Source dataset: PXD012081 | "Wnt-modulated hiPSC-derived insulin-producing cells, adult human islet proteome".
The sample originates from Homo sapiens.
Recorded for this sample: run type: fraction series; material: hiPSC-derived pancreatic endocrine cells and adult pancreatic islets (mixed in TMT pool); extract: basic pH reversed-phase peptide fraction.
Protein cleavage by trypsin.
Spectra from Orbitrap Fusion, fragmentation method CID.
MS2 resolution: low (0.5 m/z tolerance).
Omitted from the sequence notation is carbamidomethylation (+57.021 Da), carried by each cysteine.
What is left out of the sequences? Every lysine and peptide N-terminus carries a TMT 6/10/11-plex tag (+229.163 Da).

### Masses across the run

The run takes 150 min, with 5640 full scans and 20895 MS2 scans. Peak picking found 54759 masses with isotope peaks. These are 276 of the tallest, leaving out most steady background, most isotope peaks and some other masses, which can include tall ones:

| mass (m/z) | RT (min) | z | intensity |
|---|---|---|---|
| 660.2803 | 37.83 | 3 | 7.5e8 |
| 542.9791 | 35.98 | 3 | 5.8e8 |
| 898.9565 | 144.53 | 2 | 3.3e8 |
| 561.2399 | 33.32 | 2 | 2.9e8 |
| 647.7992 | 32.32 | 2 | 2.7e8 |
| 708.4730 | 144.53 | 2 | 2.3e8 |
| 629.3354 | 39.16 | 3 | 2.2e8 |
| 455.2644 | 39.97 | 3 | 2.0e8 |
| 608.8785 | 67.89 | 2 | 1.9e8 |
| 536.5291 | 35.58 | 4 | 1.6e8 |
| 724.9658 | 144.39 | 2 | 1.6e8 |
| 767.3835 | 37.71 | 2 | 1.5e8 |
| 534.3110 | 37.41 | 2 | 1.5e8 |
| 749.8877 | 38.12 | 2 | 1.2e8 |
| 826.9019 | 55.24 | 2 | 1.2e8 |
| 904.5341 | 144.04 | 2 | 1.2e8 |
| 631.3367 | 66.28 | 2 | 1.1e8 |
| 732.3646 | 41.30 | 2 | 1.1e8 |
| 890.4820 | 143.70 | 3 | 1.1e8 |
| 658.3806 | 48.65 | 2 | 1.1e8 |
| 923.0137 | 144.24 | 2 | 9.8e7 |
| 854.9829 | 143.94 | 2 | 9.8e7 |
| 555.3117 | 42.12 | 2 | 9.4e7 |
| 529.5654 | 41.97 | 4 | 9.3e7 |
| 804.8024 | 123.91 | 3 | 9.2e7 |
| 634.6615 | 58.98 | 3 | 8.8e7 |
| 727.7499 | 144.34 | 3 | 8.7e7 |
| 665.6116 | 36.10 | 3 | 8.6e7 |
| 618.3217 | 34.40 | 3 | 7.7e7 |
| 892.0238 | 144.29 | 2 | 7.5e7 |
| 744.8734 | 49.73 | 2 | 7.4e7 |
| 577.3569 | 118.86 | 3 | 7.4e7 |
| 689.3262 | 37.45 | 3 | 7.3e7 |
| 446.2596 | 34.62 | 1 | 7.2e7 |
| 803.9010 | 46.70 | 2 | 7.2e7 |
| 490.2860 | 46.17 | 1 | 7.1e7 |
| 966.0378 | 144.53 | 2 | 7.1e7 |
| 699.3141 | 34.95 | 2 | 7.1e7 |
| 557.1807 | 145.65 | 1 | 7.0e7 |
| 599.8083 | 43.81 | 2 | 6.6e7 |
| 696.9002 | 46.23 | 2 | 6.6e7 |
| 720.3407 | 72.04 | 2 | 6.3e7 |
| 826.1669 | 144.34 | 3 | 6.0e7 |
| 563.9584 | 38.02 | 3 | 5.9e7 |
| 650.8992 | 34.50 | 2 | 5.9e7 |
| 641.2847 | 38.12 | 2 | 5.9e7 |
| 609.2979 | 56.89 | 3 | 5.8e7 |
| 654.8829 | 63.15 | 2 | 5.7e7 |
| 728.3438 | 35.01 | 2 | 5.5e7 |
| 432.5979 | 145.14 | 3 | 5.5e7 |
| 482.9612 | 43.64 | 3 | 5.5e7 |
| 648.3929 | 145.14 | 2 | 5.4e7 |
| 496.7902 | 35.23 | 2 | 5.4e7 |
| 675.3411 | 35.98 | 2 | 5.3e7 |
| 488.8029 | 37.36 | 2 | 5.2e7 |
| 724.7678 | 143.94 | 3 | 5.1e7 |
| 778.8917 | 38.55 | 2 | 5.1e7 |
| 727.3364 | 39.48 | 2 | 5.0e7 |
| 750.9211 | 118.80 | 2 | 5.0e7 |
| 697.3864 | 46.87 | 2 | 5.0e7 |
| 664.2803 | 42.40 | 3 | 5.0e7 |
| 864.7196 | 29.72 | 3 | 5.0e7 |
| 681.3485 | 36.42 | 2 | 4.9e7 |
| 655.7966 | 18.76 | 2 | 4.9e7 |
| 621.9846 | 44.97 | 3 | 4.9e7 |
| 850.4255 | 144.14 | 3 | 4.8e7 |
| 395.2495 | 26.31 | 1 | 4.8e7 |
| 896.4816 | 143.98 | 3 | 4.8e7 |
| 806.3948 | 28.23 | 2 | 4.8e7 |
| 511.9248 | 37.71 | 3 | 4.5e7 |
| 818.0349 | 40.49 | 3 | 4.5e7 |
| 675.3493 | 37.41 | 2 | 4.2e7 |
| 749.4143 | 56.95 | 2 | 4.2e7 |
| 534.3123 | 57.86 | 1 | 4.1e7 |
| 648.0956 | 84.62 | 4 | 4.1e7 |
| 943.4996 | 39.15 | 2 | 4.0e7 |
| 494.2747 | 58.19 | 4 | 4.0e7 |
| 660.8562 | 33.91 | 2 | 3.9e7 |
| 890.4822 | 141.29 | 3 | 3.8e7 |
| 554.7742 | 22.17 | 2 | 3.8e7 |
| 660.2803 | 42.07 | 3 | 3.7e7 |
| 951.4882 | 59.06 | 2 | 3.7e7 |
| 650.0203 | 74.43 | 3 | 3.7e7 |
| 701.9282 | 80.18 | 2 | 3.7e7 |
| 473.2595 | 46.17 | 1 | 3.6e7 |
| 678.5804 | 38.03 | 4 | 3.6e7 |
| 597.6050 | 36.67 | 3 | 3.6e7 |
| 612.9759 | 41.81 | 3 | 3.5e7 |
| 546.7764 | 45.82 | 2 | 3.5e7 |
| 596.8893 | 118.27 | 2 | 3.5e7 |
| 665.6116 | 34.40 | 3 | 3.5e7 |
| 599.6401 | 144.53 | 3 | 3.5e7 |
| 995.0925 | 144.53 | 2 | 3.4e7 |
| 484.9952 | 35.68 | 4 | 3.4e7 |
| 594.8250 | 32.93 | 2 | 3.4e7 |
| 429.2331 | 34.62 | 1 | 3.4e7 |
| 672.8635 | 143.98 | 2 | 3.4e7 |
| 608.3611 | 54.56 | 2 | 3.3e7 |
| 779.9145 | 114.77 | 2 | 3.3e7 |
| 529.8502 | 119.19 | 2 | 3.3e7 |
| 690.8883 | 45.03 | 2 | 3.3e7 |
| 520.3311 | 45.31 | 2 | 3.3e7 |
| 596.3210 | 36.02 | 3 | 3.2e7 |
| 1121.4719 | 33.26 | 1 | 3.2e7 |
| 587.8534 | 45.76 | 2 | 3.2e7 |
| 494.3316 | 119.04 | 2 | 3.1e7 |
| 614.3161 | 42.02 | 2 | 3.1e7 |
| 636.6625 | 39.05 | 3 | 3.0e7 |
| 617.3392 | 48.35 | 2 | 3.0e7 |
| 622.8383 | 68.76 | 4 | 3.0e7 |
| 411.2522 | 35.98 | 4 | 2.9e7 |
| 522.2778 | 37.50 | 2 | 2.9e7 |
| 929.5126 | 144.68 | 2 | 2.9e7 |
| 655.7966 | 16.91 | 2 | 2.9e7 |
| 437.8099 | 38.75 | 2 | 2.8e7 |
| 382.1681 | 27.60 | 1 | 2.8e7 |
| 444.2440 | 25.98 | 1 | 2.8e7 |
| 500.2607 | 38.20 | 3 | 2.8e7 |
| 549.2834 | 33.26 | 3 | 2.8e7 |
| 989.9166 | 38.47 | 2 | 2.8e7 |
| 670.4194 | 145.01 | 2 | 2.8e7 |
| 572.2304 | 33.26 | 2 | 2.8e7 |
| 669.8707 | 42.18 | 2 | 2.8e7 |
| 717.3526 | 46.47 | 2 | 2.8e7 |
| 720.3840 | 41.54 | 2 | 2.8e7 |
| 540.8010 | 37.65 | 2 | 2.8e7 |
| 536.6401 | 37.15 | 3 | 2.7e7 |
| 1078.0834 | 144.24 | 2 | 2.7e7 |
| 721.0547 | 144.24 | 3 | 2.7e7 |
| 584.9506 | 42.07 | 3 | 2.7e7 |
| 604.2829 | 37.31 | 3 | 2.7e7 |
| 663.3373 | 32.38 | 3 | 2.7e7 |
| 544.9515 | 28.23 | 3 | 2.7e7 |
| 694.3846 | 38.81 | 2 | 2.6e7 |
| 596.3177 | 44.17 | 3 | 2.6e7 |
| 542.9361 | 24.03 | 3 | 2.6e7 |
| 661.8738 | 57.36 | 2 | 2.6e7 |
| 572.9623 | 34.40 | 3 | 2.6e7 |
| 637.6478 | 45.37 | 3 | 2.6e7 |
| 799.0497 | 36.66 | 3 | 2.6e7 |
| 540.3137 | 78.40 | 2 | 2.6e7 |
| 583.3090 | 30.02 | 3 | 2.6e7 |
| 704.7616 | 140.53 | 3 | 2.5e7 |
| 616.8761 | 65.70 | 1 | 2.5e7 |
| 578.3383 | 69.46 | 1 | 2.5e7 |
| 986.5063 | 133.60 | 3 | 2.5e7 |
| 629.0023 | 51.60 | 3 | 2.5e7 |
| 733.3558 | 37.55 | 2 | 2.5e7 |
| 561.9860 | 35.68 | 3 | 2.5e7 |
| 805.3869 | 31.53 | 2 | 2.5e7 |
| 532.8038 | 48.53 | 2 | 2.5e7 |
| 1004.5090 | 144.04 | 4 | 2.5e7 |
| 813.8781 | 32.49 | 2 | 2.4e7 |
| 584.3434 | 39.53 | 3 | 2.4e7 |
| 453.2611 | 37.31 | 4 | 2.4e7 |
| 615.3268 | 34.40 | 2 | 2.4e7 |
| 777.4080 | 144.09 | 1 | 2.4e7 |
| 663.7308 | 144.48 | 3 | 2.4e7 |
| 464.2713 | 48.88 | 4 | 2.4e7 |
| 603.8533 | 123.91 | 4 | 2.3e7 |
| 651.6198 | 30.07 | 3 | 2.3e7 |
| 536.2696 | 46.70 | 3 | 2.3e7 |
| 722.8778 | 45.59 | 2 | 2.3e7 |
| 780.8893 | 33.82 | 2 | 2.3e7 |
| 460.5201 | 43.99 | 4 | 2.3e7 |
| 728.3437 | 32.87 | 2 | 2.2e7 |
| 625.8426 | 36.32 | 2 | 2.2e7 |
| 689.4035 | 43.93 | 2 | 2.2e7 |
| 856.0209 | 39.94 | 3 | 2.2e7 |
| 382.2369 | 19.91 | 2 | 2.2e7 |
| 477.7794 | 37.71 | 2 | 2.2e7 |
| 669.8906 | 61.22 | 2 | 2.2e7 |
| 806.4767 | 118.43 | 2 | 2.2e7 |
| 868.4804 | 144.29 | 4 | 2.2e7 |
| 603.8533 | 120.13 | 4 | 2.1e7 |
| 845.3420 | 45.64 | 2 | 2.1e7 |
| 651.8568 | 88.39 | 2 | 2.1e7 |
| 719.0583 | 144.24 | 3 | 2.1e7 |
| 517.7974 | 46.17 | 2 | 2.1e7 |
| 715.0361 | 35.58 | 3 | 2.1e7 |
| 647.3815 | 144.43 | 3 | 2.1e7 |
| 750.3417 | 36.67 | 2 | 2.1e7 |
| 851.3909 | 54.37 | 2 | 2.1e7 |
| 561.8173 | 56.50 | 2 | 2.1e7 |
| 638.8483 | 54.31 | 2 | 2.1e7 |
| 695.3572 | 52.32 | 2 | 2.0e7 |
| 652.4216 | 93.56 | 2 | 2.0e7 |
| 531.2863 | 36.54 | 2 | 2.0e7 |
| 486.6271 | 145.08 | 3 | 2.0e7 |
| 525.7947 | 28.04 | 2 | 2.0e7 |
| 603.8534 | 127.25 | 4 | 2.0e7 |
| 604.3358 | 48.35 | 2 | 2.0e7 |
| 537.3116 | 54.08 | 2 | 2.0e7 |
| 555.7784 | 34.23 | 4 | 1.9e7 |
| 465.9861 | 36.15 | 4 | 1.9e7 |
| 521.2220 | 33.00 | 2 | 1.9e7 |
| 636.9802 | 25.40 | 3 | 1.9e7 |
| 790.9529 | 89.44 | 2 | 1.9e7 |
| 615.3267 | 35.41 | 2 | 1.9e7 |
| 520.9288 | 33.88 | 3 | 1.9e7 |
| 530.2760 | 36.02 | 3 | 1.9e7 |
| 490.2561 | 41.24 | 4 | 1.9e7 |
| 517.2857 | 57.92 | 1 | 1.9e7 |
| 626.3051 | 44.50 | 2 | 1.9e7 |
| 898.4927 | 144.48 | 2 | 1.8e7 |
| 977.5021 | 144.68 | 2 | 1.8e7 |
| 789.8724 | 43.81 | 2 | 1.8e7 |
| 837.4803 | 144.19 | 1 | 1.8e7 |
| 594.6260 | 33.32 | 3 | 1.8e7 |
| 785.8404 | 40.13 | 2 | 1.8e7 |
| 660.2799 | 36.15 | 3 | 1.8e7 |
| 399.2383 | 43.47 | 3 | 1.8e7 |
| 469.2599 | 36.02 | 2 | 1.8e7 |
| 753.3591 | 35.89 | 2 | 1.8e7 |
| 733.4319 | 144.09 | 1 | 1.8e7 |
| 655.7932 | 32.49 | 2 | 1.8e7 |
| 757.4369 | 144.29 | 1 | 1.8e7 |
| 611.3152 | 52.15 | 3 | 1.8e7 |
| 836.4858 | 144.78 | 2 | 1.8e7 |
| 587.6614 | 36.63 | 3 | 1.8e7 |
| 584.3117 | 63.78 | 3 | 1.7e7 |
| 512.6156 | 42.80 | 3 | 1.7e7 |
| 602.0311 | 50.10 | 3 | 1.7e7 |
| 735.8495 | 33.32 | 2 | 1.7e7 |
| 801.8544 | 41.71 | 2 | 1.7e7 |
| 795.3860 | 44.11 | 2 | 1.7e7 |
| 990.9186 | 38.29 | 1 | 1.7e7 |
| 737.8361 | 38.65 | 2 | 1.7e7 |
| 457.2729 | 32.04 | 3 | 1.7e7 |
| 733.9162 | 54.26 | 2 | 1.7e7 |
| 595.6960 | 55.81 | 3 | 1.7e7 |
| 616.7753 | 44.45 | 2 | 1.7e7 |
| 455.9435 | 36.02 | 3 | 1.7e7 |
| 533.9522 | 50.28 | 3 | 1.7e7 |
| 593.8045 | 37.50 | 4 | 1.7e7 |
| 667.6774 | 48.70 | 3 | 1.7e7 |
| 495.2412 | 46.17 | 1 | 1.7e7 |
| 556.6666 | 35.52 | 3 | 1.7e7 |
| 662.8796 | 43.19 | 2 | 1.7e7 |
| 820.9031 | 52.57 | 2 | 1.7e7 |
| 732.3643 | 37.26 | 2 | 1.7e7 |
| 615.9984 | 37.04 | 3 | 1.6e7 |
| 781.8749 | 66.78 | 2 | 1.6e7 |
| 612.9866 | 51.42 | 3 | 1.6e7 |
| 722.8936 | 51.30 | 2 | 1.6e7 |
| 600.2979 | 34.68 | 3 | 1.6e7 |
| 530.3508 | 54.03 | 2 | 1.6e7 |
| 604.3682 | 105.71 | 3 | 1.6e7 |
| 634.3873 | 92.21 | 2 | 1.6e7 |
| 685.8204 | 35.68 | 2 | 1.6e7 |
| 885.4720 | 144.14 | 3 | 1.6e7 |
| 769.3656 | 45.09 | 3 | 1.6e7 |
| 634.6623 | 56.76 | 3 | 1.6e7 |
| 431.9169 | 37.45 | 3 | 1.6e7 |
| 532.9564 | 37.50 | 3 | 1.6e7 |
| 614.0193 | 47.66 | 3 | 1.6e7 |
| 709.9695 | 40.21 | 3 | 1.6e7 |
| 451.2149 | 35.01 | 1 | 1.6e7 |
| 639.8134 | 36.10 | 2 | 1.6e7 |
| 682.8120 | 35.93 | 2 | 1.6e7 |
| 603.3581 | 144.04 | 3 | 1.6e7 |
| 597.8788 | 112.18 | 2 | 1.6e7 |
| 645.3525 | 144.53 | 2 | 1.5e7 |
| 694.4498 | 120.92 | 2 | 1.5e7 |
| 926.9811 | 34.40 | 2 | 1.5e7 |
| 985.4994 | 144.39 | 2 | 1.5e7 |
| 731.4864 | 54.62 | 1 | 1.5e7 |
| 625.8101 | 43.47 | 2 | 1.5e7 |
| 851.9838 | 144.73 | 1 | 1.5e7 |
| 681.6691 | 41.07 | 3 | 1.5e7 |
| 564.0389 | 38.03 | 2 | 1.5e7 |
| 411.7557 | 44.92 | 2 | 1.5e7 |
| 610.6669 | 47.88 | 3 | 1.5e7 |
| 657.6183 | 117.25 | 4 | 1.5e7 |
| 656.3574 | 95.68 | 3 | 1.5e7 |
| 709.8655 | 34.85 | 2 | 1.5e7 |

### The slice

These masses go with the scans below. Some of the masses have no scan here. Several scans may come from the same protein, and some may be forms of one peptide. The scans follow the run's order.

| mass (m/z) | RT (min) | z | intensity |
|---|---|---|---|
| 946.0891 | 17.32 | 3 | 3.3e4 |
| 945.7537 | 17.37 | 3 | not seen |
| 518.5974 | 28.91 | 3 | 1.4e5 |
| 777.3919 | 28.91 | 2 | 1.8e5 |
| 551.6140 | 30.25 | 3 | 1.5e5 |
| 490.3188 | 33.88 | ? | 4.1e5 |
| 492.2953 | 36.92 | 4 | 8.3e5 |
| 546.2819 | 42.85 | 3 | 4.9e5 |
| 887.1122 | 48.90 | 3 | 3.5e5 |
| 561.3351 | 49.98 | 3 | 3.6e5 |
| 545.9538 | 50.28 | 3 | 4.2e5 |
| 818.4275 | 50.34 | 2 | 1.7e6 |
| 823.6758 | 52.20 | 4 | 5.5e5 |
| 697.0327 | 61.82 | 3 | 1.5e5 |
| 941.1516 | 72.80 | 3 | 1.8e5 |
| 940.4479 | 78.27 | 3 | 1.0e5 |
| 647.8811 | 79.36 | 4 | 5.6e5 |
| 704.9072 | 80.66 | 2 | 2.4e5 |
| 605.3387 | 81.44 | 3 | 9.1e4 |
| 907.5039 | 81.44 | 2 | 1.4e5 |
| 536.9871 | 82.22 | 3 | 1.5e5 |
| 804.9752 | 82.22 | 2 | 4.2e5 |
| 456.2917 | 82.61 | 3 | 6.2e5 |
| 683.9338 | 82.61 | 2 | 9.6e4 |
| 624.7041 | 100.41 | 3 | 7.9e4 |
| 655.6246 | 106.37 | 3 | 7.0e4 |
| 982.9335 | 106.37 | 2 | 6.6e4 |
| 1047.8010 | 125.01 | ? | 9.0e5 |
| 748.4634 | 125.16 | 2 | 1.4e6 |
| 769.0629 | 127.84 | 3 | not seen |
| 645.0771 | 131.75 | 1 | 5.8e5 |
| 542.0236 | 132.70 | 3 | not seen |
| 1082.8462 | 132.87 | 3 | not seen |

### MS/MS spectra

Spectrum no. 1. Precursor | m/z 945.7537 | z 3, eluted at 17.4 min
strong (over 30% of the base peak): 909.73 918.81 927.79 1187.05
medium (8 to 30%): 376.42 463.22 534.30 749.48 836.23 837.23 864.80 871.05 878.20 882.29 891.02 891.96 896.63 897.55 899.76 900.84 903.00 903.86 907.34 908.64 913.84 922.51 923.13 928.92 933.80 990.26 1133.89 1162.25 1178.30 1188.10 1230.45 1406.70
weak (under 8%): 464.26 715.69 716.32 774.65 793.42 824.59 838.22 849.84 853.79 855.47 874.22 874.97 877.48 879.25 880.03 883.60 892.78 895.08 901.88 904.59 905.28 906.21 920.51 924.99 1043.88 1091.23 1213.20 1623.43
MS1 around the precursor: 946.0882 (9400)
Annotation:
1187.05,b20++
534.30,y3
463.22,y2
749.48,y5
1406.70,b11
836.23,y6
376.42,y1
990.26,b7
1230.45,b21++
1043.88,b17++
715.69,y11++
774.65,b5
464.26,y2 isotope
Candidate sequences:
  SQNSQESTADESEDDM[Oxidation]SSQASK (0.99)

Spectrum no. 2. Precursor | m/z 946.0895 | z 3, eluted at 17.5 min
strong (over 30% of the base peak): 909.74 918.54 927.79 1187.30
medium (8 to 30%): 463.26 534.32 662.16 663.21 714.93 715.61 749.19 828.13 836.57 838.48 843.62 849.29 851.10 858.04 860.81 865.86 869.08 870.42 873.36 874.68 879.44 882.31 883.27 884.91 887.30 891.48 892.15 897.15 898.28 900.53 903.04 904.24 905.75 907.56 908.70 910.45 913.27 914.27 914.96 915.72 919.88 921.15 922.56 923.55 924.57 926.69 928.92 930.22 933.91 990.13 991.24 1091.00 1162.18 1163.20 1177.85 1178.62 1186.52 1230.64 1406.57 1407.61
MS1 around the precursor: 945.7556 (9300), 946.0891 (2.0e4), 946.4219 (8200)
Annotation:
1187.30,b20++
749.19,y5
463.26,y2
534.32,y3
923.55,y15++
1406.57,b11
662.16,y4
1230.64,b21++
926.69,b15++
Candidate sequences:
  SQNSQESTADESEDDM[Oxidation]SSQASK isolated at M+1 (0.90)

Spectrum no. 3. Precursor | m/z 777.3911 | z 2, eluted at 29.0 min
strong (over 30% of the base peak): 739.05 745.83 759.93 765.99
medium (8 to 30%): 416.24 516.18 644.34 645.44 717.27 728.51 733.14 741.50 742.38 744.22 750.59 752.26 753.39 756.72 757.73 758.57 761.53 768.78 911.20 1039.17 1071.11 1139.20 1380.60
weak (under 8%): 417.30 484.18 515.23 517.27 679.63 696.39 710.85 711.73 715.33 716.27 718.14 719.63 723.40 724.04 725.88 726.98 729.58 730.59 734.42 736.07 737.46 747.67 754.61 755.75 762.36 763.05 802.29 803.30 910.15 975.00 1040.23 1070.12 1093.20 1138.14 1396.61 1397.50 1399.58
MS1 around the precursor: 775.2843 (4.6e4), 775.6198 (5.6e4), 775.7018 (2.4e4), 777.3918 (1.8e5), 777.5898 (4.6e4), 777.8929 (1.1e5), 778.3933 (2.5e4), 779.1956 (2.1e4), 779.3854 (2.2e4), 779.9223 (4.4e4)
Annotation:
416.24,b2
752.26,y7
644.34,b4
715.33,b5
802.29,b6
417.30,b2 isotope
484.18,y4
515.23,b3
734.42,y7-H2O
Candidate sequences:
  ADVEASPGNPPDR (0.90)

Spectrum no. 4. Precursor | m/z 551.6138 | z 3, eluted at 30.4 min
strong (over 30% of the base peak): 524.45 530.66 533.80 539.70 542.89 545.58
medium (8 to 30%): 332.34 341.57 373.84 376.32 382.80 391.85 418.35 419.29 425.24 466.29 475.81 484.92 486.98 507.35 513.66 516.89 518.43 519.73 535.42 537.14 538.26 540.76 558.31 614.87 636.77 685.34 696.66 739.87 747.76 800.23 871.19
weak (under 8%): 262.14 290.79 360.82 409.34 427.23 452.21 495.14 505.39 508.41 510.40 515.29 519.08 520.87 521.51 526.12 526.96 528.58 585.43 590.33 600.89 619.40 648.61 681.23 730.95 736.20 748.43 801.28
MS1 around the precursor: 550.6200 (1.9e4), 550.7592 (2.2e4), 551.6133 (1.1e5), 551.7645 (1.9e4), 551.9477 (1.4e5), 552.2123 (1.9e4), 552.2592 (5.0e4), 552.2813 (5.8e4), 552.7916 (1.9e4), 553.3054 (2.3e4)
Annotation:
545.58,p-H2O+++
382.80,b6-H2O++
484.92,b8++
800.23,y6
418.35,b7-H2O++
425.24,y3
537.14,y9++
739.87,b12++
538.26,y4
466.29,b2
614.87,b10++
685.34,y5
391.85,b6++ or y6-H2O++
696.66,b11++
558.31,b9++
486.98,y8++
475.81,b8-H2O++
262.14,y2
801.28,y6 isotope
290.79,b4++
Candidate sequences:
  VHGGTTADM[Oxidation]IYSR (0.99)

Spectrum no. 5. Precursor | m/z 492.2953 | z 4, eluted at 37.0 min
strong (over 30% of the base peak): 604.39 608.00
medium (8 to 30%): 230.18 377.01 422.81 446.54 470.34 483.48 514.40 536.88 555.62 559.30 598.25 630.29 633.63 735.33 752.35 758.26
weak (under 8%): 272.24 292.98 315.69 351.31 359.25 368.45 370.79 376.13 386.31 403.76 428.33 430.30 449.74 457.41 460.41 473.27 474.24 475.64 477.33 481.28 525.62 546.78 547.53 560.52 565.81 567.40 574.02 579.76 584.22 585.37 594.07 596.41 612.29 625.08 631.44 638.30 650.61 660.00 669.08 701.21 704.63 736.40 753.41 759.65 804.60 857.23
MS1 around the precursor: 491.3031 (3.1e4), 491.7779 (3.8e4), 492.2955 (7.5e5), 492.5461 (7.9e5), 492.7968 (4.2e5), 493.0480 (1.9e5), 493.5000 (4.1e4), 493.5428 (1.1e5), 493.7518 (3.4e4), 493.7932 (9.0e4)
Annotation:
608.00,b8++
470.34,y12+++
377.01,y7++
630.29,b4
559.30,b3
555.62,y8++
633.63,y10++
598.25,b14+++
752.35,y7
446.54,y11+++
758.26,b6
422.81,y10+++
536.88,y14+++
735.33,y7-NH3
584.22,y5
701.21,b5
430.30,b2
753.41,y7 isotope
359.25,b1
631.44,b4 isotope
272.24,y2
428.33,y3
736.40,y7-NH3 isotope
612.29,b4-H2O
Candidate sequences:
  EAEAAGVKPAGVRPR (0.99)

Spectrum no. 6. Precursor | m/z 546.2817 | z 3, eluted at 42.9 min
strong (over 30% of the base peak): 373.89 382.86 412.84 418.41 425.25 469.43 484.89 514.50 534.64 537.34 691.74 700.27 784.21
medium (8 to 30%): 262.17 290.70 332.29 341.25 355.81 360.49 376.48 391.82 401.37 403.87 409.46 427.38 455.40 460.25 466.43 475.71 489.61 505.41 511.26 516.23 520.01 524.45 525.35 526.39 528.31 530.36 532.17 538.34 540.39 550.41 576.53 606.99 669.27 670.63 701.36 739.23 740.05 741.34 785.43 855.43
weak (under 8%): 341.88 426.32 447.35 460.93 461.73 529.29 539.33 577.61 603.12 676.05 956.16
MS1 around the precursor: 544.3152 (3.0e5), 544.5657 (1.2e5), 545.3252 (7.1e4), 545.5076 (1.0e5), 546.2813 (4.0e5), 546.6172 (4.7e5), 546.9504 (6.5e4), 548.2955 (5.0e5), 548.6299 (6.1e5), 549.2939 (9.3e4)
Relative to scan 4, this peptide measures about 16.00 Da lighter. Recurring here: scan 4's b2, b4++, b8++, y2, y3 and y4. Moved by the same mass, divided by the ion's charge: scan 4's b9++ to 550.41, b10++ to 606.99, y5 to 669.27.
Annotation:
484.89,b8++
382.86,b6-H2O++
425.25,y3
418.41,b7-H2O++
391.82,b6++
538.34,y4
855.43,y7
669.27,y5
540.39,p-H2O+++
466.43,b2
606.99,b10++
427.38,b7++
341.25,b5++
550.41,b9++
290.70,b4++
262.17,y2
539.33,y4 isotope
426.32,y3 isotope
Candidate sequences:
  VHGGTTADMIYSR (0.99)

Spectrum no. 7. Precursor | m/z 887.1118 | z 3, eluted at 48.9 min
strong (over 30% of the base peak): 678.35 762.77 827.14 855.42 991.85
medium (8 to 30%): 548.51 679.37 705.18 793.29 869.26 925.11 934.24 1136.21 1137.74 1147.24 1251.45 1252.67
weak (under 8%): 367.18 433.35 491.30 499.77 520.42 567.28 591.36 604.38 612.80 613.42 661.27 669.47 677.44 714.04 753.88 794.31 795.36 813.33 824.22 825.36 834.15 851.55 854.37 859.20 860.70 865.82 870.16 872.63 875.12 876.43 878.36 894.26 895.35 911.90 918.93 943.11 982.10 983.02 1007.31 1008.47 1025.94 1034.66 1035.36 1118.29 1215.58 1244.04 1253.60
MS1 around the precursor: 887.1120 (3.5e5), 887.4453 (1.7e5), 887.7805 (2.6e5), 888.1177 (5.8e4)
Annotation:
991.85,b15++
762.77,b11++
678.35,y5
827.14,b12++
679.37,y5 isotope
548.51,b7++
793.29,y6
925.11,b14-H2O++
1136.21,y9
934.24,b14++
1147.24,y19++
1251.45,y10
705.18,b10++
591.36,y4
894.26,y7
794.31,y6 isotope
567.28,b3
824.22,b5
876.43,y7-H2O
1007.31,y8
895.35,y7 isotope
367.18,b1
825.36,b5 isotope
1008.47,y8 isotope
Candidate sequences:
  HAEQERDELADEITN[Deamidated]SASGK (0.98)

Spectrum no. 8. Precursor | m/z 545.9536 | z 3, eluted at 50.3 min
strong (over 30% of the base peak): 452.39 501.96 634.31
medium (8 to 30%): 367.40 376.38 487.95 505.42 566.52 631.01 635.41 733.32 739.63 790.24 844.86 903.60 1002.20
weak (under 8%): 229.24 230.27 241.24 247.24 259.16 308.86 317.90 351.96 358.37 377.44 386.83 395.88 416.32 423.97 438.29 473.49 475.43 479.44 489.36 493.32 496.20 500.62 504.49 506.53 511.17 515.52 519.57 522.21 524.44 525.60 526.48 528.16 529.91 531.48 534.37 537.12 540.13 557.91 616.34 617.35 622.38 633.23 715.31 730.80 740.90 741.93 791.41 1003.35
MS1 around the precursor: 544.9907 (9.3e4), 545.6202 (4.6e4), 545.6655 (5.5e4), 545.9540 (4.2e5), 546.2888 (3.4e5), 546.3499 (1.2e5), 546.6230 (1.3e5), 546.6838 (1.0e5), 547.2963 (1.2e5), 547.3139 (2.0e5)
Annotation:
501.96,b7++
634.31,y3
452.39,b6++
505.42,y2
903.60,b6
376.38,y1
566.52,b8++
631.01,b9++
733.32,y4
790.24,b5
1002.20,b7
367.40,y4++
635.41,y3 isotope
524.44,y7++
616.34,y3-H2O
1003.35,b7 isotope
506.53,y2 isotope
423.97,y5++
377.44,y1 isotope
791.41,b5 isotope
617.35,y3-H2O isotope
Candidate sequences:
  DDESNLVEEK (0.99)

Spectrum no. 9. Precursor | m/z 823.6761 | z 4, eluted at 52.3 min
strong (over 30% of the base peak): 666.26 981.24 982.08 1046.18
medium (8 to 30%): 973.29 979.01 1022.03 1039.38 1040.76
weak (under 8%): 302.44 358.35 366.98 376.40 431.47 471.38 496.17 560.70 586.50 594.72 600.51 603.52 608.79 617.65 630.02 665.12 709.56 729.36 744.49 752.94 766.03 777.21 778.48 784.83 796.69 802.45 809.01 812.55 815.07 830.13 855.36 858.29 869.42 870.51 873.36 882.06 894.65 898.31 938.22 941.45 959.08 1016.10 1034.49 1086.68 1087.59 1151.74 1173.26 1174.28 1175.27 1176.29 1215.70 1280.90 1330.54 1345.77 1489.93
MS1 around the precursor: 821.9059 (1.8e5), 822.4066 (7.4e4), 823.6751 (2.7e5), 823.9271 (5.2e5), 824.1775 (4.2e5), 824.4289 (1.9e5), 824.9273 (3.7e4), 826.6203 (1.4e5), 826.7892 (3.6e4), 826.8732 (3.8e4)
Annotation:
666.26,b7++
981.24,y14++
1039.38,y15++
979.01,y20+++
894.65,b11++
752.94,y10++
898.31,y18+++
855.36,y17+++
1151.74,b15++
431.47,y5++
376.40,y1
938.22,y13++
600.51,b3
766.03,b9++
729.36,b4
858.29,b5
830.13,b10++
709.56,b8++
1280.90,b17++
Candidate sequences:
  QLEEEKN[Deamidated]SLQEQQEEEEEARK (0.95)

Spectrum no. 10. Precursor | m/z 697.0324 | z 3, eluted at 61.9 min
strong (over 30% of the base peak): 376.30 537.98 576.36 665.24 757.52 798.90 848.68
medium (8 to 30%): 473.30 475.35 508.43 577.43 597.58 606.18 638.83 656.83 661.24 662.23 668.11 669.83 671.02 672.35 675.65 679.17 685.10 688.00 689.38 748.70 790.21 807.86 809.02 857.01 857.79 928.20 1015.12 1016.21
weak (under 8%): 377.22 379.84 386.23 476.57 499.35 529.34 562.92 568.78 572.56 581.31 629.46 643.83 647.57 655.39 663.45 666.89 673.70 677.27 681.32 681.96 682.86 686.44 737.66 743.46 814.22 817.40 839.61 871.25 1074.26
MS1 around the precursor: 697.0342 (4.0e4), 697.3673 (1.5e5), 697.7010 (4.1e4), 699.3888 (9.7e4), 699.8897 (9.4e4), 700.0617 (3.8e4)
Annotation:
848.68,b13-H2O++
757.52,b11++
376.30,y1
576.36,y3
537.98,y7++
798.90,b12-H2O++
638.83,y9++
473.30,b2
475.35,y2
807.86,b12++
508.43,b7++
689.38,y4
577.43,y3 isotope
377.22,y1 isotope
581.31,y8++
Candidate sequences:
  ENPPM[Oxidation]NSPCQITVK (0.99)

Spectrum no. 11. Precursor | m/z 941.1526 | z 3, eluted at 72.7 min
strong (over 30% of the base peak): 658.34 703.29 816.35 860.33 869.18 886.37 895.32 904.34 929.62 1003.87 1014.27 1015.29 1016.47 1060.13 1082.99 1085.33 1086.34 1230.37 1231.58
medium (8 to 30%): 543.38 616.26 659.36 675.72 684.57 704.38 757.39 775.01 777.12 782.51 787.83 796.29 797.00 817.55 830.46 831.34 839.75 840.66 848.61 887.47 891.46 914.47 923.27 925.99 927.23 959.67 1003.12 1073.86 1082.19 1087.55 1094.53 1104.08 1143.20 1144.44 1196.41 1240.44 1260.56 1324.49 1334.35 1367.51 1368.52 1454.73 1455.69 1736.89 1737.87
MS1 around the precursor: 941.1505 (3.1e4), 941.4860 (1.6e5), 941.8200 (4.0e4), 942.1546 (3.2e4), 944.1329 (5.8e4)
Annotation:
869.18,y16++
904.34,y17++ or b15++
1015.29,y9
658.34,b4
1230.37,y11
816.35,y7
1060.13,b18++
703.29,y6
886.37,b6
1003.87,b17++
1016.47,y9 isotope
1082.99,y20++
684.57,y12++
757.39,b5
1324.49,b23++
616.26,y5
1196.41,y22++ or b21++
1454.73,b12
1240.44,y23++
839.75,b14++
887.47,b6 isotope
1367.51,y12
796.29,b13++
817.55,y7 isotope
1455.69,b12 isotope
659.36,b4 isotope
704.38,y6 isotope
1094.53,b19-H2O++
1737.87,y16 isotope
777.12,y14++
1368.52,y12 isotope
543.38,b3 or b8++
1260.56,b22++
1736.89,y16
787.83,b13-NH3++ or b13-H2O++
Candidate sequences:
  LSLDVEQAPSGQHSQAQLSGQQQR (0.99)

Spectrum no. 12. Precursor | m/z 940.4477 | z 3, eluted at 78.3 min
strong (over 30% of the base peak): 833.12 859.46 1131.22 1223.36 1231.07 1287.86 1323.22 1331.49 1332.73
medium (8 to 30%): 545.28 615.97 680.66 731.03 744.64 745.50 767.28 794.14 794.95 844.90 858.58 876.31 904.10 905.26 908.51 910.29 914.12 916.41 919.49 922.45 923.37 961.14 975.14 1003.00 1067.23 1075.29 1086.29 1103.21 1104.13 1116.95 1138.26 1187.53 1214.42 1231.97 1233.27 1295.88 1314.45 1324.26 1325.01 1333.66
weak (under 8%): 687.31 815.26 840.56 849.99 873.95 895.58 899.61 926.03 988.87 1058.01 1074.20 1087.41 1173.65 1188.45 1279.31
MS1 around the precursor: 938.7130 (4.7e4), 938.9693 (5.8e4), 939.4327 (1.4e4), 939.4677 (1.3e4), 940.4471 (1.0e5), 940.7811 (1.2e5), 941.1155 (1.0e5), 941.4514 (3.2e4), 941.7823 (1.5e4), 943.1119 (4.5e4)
Annotation:
1287.86,b19++
1331.49,y11
1131.22,b16++
1323.22,b20++
1223.36,b18++
833.12,b5
1231.07,y20++
1138.26,y18++
1067.23,b15++
744.64,b10++
1187.53,b17++
1103.21,y9
975.14,y8
1003.00,b14++
961.14,b6
731.03,y12++
545.28,b3
794.14,b11++
1104.13,y9 isotope
1086.29,y9-NH3
849.99,b12-H2O++
1087.41,y9-NH3 isotope
1074.20,b7
687.31,y6
Candidate sequences:
  EGECQQLREEVEQCQQLAEAR (0.99)

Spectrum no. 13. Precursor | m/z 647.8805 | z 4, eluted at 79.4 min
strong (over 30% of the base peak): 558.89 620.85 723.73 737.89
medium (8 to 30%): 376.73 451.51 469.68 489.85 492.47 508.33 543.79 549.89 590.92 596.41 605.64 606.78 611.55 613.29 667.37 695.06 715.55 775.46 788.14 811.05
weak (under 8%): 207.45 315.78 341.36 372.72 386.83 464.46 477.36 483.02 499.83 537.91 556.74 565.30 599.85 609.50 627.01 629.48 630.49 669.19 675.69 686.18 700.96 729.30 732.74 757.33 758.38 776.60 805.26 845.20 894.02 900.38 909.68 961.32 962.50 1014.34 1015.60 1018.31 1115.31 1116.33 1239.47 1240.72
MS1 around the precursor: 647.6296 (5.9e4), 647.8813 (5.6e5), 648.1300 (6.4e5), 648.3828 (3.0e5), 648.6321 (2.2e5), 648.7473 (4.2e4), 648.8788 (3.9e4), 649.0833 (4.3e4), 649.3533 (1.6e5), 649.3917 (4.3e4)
Annotation:
737.89,b9++
620.85,b7++
605.64,b12+++
543.79,b11+++
376.73,y1
775.46,y5
788.14,y12++
675.69,y10++
556.74,b6++
669.19,b8++
845.20,y13++
776.60,y5 isotope
627.01,y9++
909.68,y14++
Candidate sequences:
  KALENPQPHPGWQGTLK (0.99)

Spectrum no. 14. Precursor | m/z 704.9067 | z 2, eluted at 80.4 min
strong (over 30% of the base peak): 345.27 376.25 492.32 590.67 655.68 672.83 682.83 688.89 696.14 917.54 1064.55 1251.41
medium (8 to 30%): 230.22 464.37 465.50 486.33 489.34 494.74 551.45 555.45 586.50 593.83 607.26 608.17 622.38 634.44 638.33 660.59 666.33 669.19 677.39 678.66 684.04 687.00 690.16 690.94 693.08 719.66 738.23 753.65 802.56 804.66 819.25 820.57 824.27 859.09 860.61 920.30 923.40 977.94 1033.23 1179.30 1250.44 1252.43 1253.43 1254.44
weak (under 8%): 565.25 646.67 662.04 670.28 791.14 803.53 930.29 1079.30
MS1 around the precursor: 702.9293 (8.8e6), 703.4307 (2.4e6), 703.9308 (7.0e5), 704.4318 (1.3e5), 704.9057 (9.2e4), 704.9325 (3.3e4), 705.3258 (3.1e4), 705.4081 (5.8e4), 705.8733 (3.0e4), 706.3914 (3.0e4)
Annotation:
917.54,y6
696.14,p-H2O++
590.67,y3
345.27,b1
492.32,b2
376.25,y1
1064.55,y7
464.37,a2
819.25,b5
719.66,y4
920.30,b6
820.57,y5
489.34,y2
Candidate sequences:
  DFPTETIK (0.99)

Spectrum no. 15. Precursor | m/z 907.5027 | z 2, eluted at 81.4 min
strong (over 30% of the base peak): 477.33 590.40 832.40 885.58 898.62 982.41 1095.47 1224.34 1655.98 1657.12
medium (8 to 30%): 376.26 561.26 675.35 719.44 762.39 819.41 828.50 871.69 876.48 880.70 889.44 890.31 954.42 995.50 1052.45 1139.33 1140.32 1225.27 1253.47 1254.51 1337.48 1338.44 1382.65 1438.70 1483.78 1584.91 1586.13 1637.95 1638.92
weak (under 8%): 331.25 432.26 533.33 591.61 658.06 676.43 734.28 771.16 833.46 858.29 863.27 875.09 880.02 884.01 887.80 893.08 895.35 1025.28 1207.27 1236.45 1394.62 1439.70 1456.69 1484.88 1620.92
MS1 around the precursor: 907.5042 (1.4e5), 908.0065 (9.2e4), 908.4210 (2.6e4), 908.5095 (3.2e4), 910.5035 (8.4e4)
Annotation:
898.62,p-H2O++
590.40,y3
982.41,b7
1095.47,b8
477.33,y2
832.40,y5
819.41,b6
1052.45,y7
719.44,y4
376.26,y1
1483.78,y11
675.35,b4
1438.70,b11
561.26,b3
762.39,b5
954.42,a7
995.50,y6
1382.65,y10
1484.88,y11 isotope
331.25,b1
533.33,a3
432.26,b2
734.28,a5
1439.70,b11 isotope
833.46,y5 isotope
676.43,b4 isotope
Candidate sequences:
  TTENSGYLEITK (0.99)

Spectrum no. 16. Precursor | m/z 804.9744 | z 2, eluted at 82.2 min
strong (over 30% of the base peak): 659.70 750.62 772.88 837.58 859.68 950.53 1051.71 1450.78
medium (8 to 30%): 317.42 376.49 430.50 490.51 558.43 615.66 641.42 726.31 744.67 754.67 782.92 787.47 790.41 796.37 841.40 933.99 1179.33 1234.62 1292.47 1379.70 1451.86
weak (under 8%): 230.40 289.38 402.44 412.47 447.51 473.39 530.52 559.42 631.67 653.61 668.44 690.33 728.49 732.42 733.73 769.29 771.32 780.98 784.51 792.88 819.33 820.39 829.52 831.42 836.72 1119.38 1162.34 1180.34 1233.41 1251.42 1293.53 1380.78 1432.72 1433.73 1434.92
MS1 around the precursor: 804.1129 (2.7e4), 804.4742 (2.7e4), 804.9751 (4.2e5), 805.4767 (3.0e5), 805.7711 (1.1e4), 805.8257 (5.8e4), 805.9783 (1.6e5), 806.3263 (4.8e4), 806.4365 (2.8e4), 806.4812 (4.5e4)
Annotation:
750.62,y4
859.68,b6
837.58,y5
772.88,b5
1051.71,y7
659.70,b4
950.53,y6
796.37,p-H2O++
558.43,b3
754.67,b5-H2O
430.50,b2
317.42,b1
744.67,a5
376.49,y1
490.51,y2
641.42,b4-H2O
631.67,a4
653.61,y3
530.52,a3
402.44,a2
559.42,b3 isotope
289.38,a1
412.47,b2-H2O
473.39,y2-NH3
Candidate sequences:
  SLQTLSPYNK (0.99)

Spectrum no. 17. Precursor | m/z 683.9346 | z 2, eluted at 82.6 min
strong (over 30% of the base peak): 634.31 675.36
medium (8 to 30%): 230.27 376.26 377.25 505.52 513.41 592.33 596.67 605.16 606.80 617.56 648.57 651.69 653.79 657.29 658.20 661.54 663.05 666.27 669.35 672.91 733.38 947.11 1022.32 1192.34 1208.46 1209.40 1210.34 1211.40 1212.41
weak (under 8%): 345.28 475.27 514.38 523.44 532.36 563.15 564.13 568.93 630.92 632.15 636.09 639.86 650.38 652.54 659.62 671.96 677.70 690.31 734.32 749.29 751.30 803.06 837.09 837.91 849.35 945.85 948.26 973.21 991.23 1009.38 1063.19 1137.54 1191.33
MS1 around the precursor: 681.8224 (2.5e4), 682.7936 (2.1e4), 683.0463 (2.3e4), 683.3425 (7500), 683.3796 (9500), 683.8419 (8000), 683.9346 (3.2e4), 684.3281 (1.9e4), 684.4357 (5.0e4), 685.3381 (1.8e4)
Annotation:
675.36,p-H2O++
634.31,b3
733.38,y4
376.26,y1
523.44,y2
734.32,y4 isotope
Candidate sequences:
  FTRPLFK (0.90)

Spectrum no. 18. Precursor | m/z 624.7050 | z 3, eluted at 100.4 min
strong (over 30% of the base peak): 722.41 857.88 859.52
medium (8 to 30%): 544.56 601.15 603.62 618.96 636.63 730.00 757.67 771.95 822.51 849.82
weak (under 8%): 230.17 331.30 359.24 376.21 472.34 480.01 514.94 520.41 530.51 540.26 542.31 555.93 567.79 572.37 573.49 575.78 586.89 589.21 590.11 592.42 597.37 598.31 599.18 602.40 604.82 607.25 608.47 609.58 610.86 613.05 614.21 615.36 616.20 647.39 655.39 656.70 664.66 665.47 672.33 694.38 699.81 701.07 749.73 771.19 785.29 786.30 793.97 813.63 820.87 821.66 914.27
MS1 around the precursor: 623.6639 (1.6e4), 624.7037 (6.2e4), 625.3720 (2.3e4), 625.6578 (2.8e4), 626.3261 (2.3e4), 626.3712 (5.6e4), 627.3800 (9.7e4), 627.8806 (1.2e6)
Annotation:
722.41,b8++
849.82,b11++
544.56,b5++ or y5
757.67,y11++
601.15,b6++ or b3
636.63,y9++
618.96,p-H2O+++
359.24,b1
472.34,b2
672.33,y6
Candidate sequences:
  ELEKELQNVVGR (0.99)

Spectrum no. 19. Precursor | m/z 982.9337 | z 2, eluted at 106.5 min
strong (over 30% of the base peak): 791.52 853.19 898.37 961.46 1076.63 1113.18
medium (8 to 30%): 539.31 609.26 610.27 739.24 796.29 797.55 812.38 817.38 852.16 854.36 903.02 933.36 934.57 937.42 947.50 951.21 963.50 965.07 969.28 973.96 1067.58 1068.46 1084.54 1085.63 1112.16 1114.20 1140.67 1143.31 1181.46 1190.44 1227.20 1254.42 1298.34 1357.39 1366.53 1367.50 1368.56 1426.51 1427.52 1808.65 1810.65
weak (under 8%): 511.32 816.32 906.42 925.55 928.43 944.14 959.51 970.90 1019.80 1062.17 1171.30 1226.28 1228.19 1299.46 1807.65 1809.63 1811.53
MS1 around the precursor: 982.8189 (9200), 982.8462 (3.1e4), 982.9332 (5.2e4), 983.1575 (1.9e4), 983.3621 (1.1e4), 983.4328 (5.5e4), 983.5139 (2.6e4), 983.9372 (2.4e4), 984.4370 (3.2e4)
Annotation:
1113.18,b7
853.19,b5
1114.20,b7 isotope
854.36,b5 isotope
1112.16,y9
1227.20,y10
973.96,p-H2O++
739.24,y6
852.16,y7
609.26,b3
1426.51,b10
1228.19,y10 isotope
1226.28,b8
Candidate sequences:
  SYEEDMEIAEGCFR (0.90)

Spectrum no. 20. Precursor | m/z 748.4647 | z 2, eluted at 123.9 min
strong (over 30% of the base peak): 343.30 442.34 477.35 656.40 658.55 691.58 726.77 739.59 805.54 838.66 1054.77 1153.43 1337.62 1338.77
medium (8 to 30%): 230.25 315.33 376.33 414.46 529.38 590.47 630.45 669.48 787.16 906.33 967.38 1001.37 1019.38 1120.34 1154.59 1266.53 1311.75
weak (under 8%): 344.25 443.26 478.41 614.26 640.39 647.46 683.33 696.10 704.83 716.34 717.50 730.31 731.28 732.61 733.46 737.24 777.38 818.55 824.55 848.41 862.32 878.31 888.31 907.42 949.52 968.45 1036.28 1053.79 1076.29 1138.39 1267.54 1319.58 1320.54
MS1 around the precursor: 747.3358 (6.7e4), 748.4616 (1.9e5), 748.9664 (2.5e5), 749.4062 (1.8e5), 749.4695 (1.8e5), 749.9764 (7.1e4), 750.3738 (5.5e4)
Annotation:
1054.77,y7
838.66,y5
658.55,b4
1153.43,y8
477.35,y2
691.58,y4
343.30,b1
739.59,p-H2O++
805.54,b5
442.34,b2
906.33,b6
376.33,y1
590.47,y3
967.38,y6
529.38,b3
315.33,a1
1154.59,y8 isotope
630.45,a4
414.46,a2
640.39,b4-H2O
949.52,y6-H2O
478.41,y2 isotope
907.42,b6 isotope
968.45,y6 isotope
443.26,b2 isotope
Candidate sequences:
  LVSEFTITK (0.90)

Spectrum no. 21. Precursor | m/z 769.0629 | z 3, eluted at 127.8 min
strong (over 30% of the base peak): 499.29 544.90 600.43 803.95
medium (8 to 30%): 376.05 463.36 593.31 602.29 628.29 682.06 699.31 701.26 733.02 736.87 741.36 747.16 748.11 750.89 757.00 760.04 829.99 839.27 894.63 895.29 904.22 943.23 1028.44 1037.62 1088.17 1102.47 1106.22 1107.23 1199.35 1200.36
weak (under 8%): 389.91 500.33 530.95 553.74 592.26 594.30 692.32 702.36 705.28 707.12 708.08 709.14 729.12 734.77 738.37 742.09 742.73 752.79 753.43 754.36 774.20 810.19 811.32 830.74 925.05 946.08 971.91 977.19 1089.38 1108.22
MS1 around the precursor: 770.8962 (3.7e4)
Annotation:
600.43,y11++
803.95,y14++
499.29,y5
699.31,b5
682.06,y12++
904.22,y8 or b14++
1102.47,y10
1037.62,b17++
701.26,b11++
593.31,b9-H2O++
628.29,y6
741.36,y7
943.23,b7 or b15-H2O++
602.29,b9++
1028.44,b17-H2O++
839.27,b13++
500.33,y5 isotope
692.32,b11-H2O++
Candidate sequences:
  DVGPTPM[Oxidation]YPPTYLEPGIGR (0.90)

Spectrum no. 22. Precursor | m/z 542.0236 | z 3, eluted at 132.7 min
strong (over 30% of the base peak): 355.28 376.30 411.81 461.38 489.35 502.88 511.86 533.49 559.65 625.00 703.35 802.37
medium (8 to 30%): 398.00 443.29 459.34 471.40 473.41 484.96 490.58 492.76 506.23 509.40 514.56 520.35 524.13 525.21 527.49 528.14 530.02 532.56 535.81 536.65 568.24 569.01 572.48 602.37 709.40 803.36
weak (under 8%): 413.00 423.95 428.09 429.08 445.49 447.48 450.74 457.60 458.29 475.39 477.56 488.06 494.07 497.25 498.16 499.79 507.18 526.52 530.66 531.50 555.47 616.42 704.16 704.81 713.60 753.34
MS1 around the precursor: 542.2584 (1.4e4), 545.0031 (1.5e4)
Annotation:
411.81,b5++
502.88,b7-H2O++
461.38,b6++
489.35,y2
355.28,b4++
703.35,y4
511.86,b7++
376.30,y1
625.00,b9++
568.24,b8++
709.40,b4
602.37,y3
458.29,y6++
704.16,y4 isotope
Candidate sequences:
  TLQHIVTLLK (0.99)

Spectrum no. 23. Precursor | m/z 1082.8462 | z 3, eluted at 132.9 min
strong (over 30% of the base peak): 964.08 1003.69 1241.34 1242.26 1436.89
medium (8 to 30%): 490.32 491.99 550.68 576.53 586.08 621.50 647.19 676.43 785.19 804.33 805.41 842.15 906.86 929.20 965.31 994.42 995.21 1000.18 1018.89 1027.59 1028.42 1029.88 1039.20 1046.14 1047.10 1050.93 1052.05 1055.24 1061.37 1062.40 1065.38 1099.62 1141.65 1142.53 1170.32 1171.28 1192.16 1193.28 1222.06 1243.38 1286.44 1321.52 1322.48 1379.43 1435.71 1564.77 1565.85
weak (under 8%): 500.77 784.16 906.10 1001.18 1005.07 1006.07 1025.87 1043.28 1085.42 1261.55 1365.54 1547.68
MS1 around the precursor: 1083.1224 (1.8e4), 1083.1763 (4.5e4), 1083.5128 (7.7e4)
Annotation:
1003.69,y14++
1241.34,b9
1242.26,b9 isotope
1286.44,b20++
1170.32,b8
621.50,b9++
1099.62,b7
1039.20,y15++
1379.43,b21++
1435.71,y9
1028.42,b16++
842.15,b13++
1171.28,b8 isotope
785.19,b12++
676.43,y3
1564.77,y10
1000.18,b6
906.86,b14++
804.33,y4
490.32,y2
1018.89,b16-H2O++
1565.85,y10 isotope
1222.06,b19++
647.19,b3
1321.52,y8
805.41,y4 isotope
1547.68,y10-NH3
1001.18,b6 isotope
500.77,b6++
784.16,b4
1085.42,b17++
Candidate sequences:
  CWAHSEVAAPCALENEDICQWNK (0.99)

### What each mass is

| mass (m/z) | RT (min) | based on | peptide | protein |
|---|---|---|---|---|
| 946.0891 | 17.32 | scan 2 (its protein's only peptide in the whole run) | SQNSQESTADESEDDM[Oxidation]SSQASK isolated at M+1 | FANCD2 (rests on one peptide) |
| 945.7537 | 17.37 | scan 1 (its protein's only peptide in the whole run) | SQNSQESTADESEDDM[Oxidation]SSQASK | FANCD2 (rests on one peptide) |
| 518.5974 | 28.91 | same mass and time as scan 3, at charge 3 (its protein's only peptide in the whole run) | ADVEASPGNPPDR | TMEM51 (rests on one peptide) |
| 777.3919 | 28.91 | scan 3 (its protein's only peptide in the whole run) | ADVEASPGNPPDR | TMEM51 (rests on one peptide) |
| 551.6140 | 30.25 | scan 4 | VHGGTTADM[Oxidation]IYSR | RNF213 |
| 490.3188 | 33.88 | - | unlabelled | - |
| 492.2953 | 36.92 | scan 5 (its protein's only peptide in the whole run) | EAEAAGVKPAGVRPR | ANKS1A (rests on one peptide) |
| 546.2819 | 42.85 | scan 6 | VHGGTTADMIYSR | RNF213 |
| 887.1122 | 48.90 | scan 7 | HAEQERDELADEITN[Deamidated]SASGK | MYH10 |
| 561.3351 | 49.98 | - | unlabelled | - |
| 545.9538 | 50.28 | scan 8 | DDESNLVEEK | KLC1 |
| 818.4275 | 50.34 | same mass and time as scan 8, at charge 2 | DDESNLVEEK | KLC1 |
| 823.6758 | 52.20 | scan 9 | QLEEEKN[Deamidated]SLQEQQEEEEEARK | MYH10 |
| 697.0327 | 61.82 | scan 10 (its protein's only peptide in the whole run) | ENPPM[Oxidation]NSPCQITVK | USP16 (rests on one peptide) |
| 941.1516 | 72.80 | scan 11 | LSLDVEQAPSGQHSQAQLSGQQQR | POLRMT |
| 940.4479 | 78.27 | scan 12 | EGECQQLREEVEQCQQLAEAR | FYCO1 |
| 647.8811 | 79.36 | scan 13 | KALENPQPHPGWQGTLK | CEL |
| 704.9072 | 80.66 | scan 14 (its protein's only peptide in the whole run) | DFPTETIK | IFRD1 (rests on one peptide) |
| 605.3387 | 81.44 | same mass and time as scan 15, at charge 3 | TTENSGYLEITK | CEL |
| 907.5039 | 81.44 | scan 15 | TTENSGYLEITK | CEL |
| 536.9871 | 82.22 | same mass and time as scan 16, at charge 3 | SLQTLSPYNK | CEL |
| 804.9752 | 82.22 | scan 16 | SLQTLSPYNK | CEL |
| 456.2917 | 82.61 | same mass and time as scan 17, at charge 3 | FTRPLFK | LTA4H |
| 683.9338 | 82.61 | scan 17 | FTRPLFK | LTA4H |
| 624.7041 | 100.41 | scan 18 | ELEKELQNVVGR | FYCO1 |
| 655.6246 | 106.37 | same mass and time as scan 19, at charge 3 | SYEEDMEIAEGCFR | AQR |
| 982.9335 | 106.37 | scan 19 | SYEEDMEIAEGCFR | AQR |
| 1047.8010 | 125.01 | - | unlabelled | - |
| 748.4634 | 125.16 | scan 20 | LVSEFTITK | CEL |
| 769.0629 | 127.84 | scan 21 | DVGPTPM[Oxidation]YPPTYLEPGIGR | LDB1 |
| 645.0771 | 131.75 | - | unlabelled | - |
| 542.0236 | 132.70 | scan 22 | TLQHIVTLLK | COG7 |
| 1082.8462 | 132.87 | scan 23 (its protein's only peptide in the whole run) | CWAHSEVAAPCALENEDICQWNK | PIGX (rests on one peptide) |

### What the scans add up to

- Scans 7 and 9: 2 peptides of Myosin-10 (MYH10, P35580). These scans cover residues 1340-1360 and 1705-1724 of its 1976 residues.
- Scans 12 and 18: 2 peptides of FYVE and coiled-coil domain-containing protein 1 (FYCO1, Q9BQS8). These scans cover residues 620-631 and 706-726 of its 1478 residues.
- Scans 13, 15, 16 and 20: 4 peptides of Bile salt-activated lipase (CEL, P19835). These scans cover residues 60-76, 221-230, 367-375 and 512-523 of its 753 residues.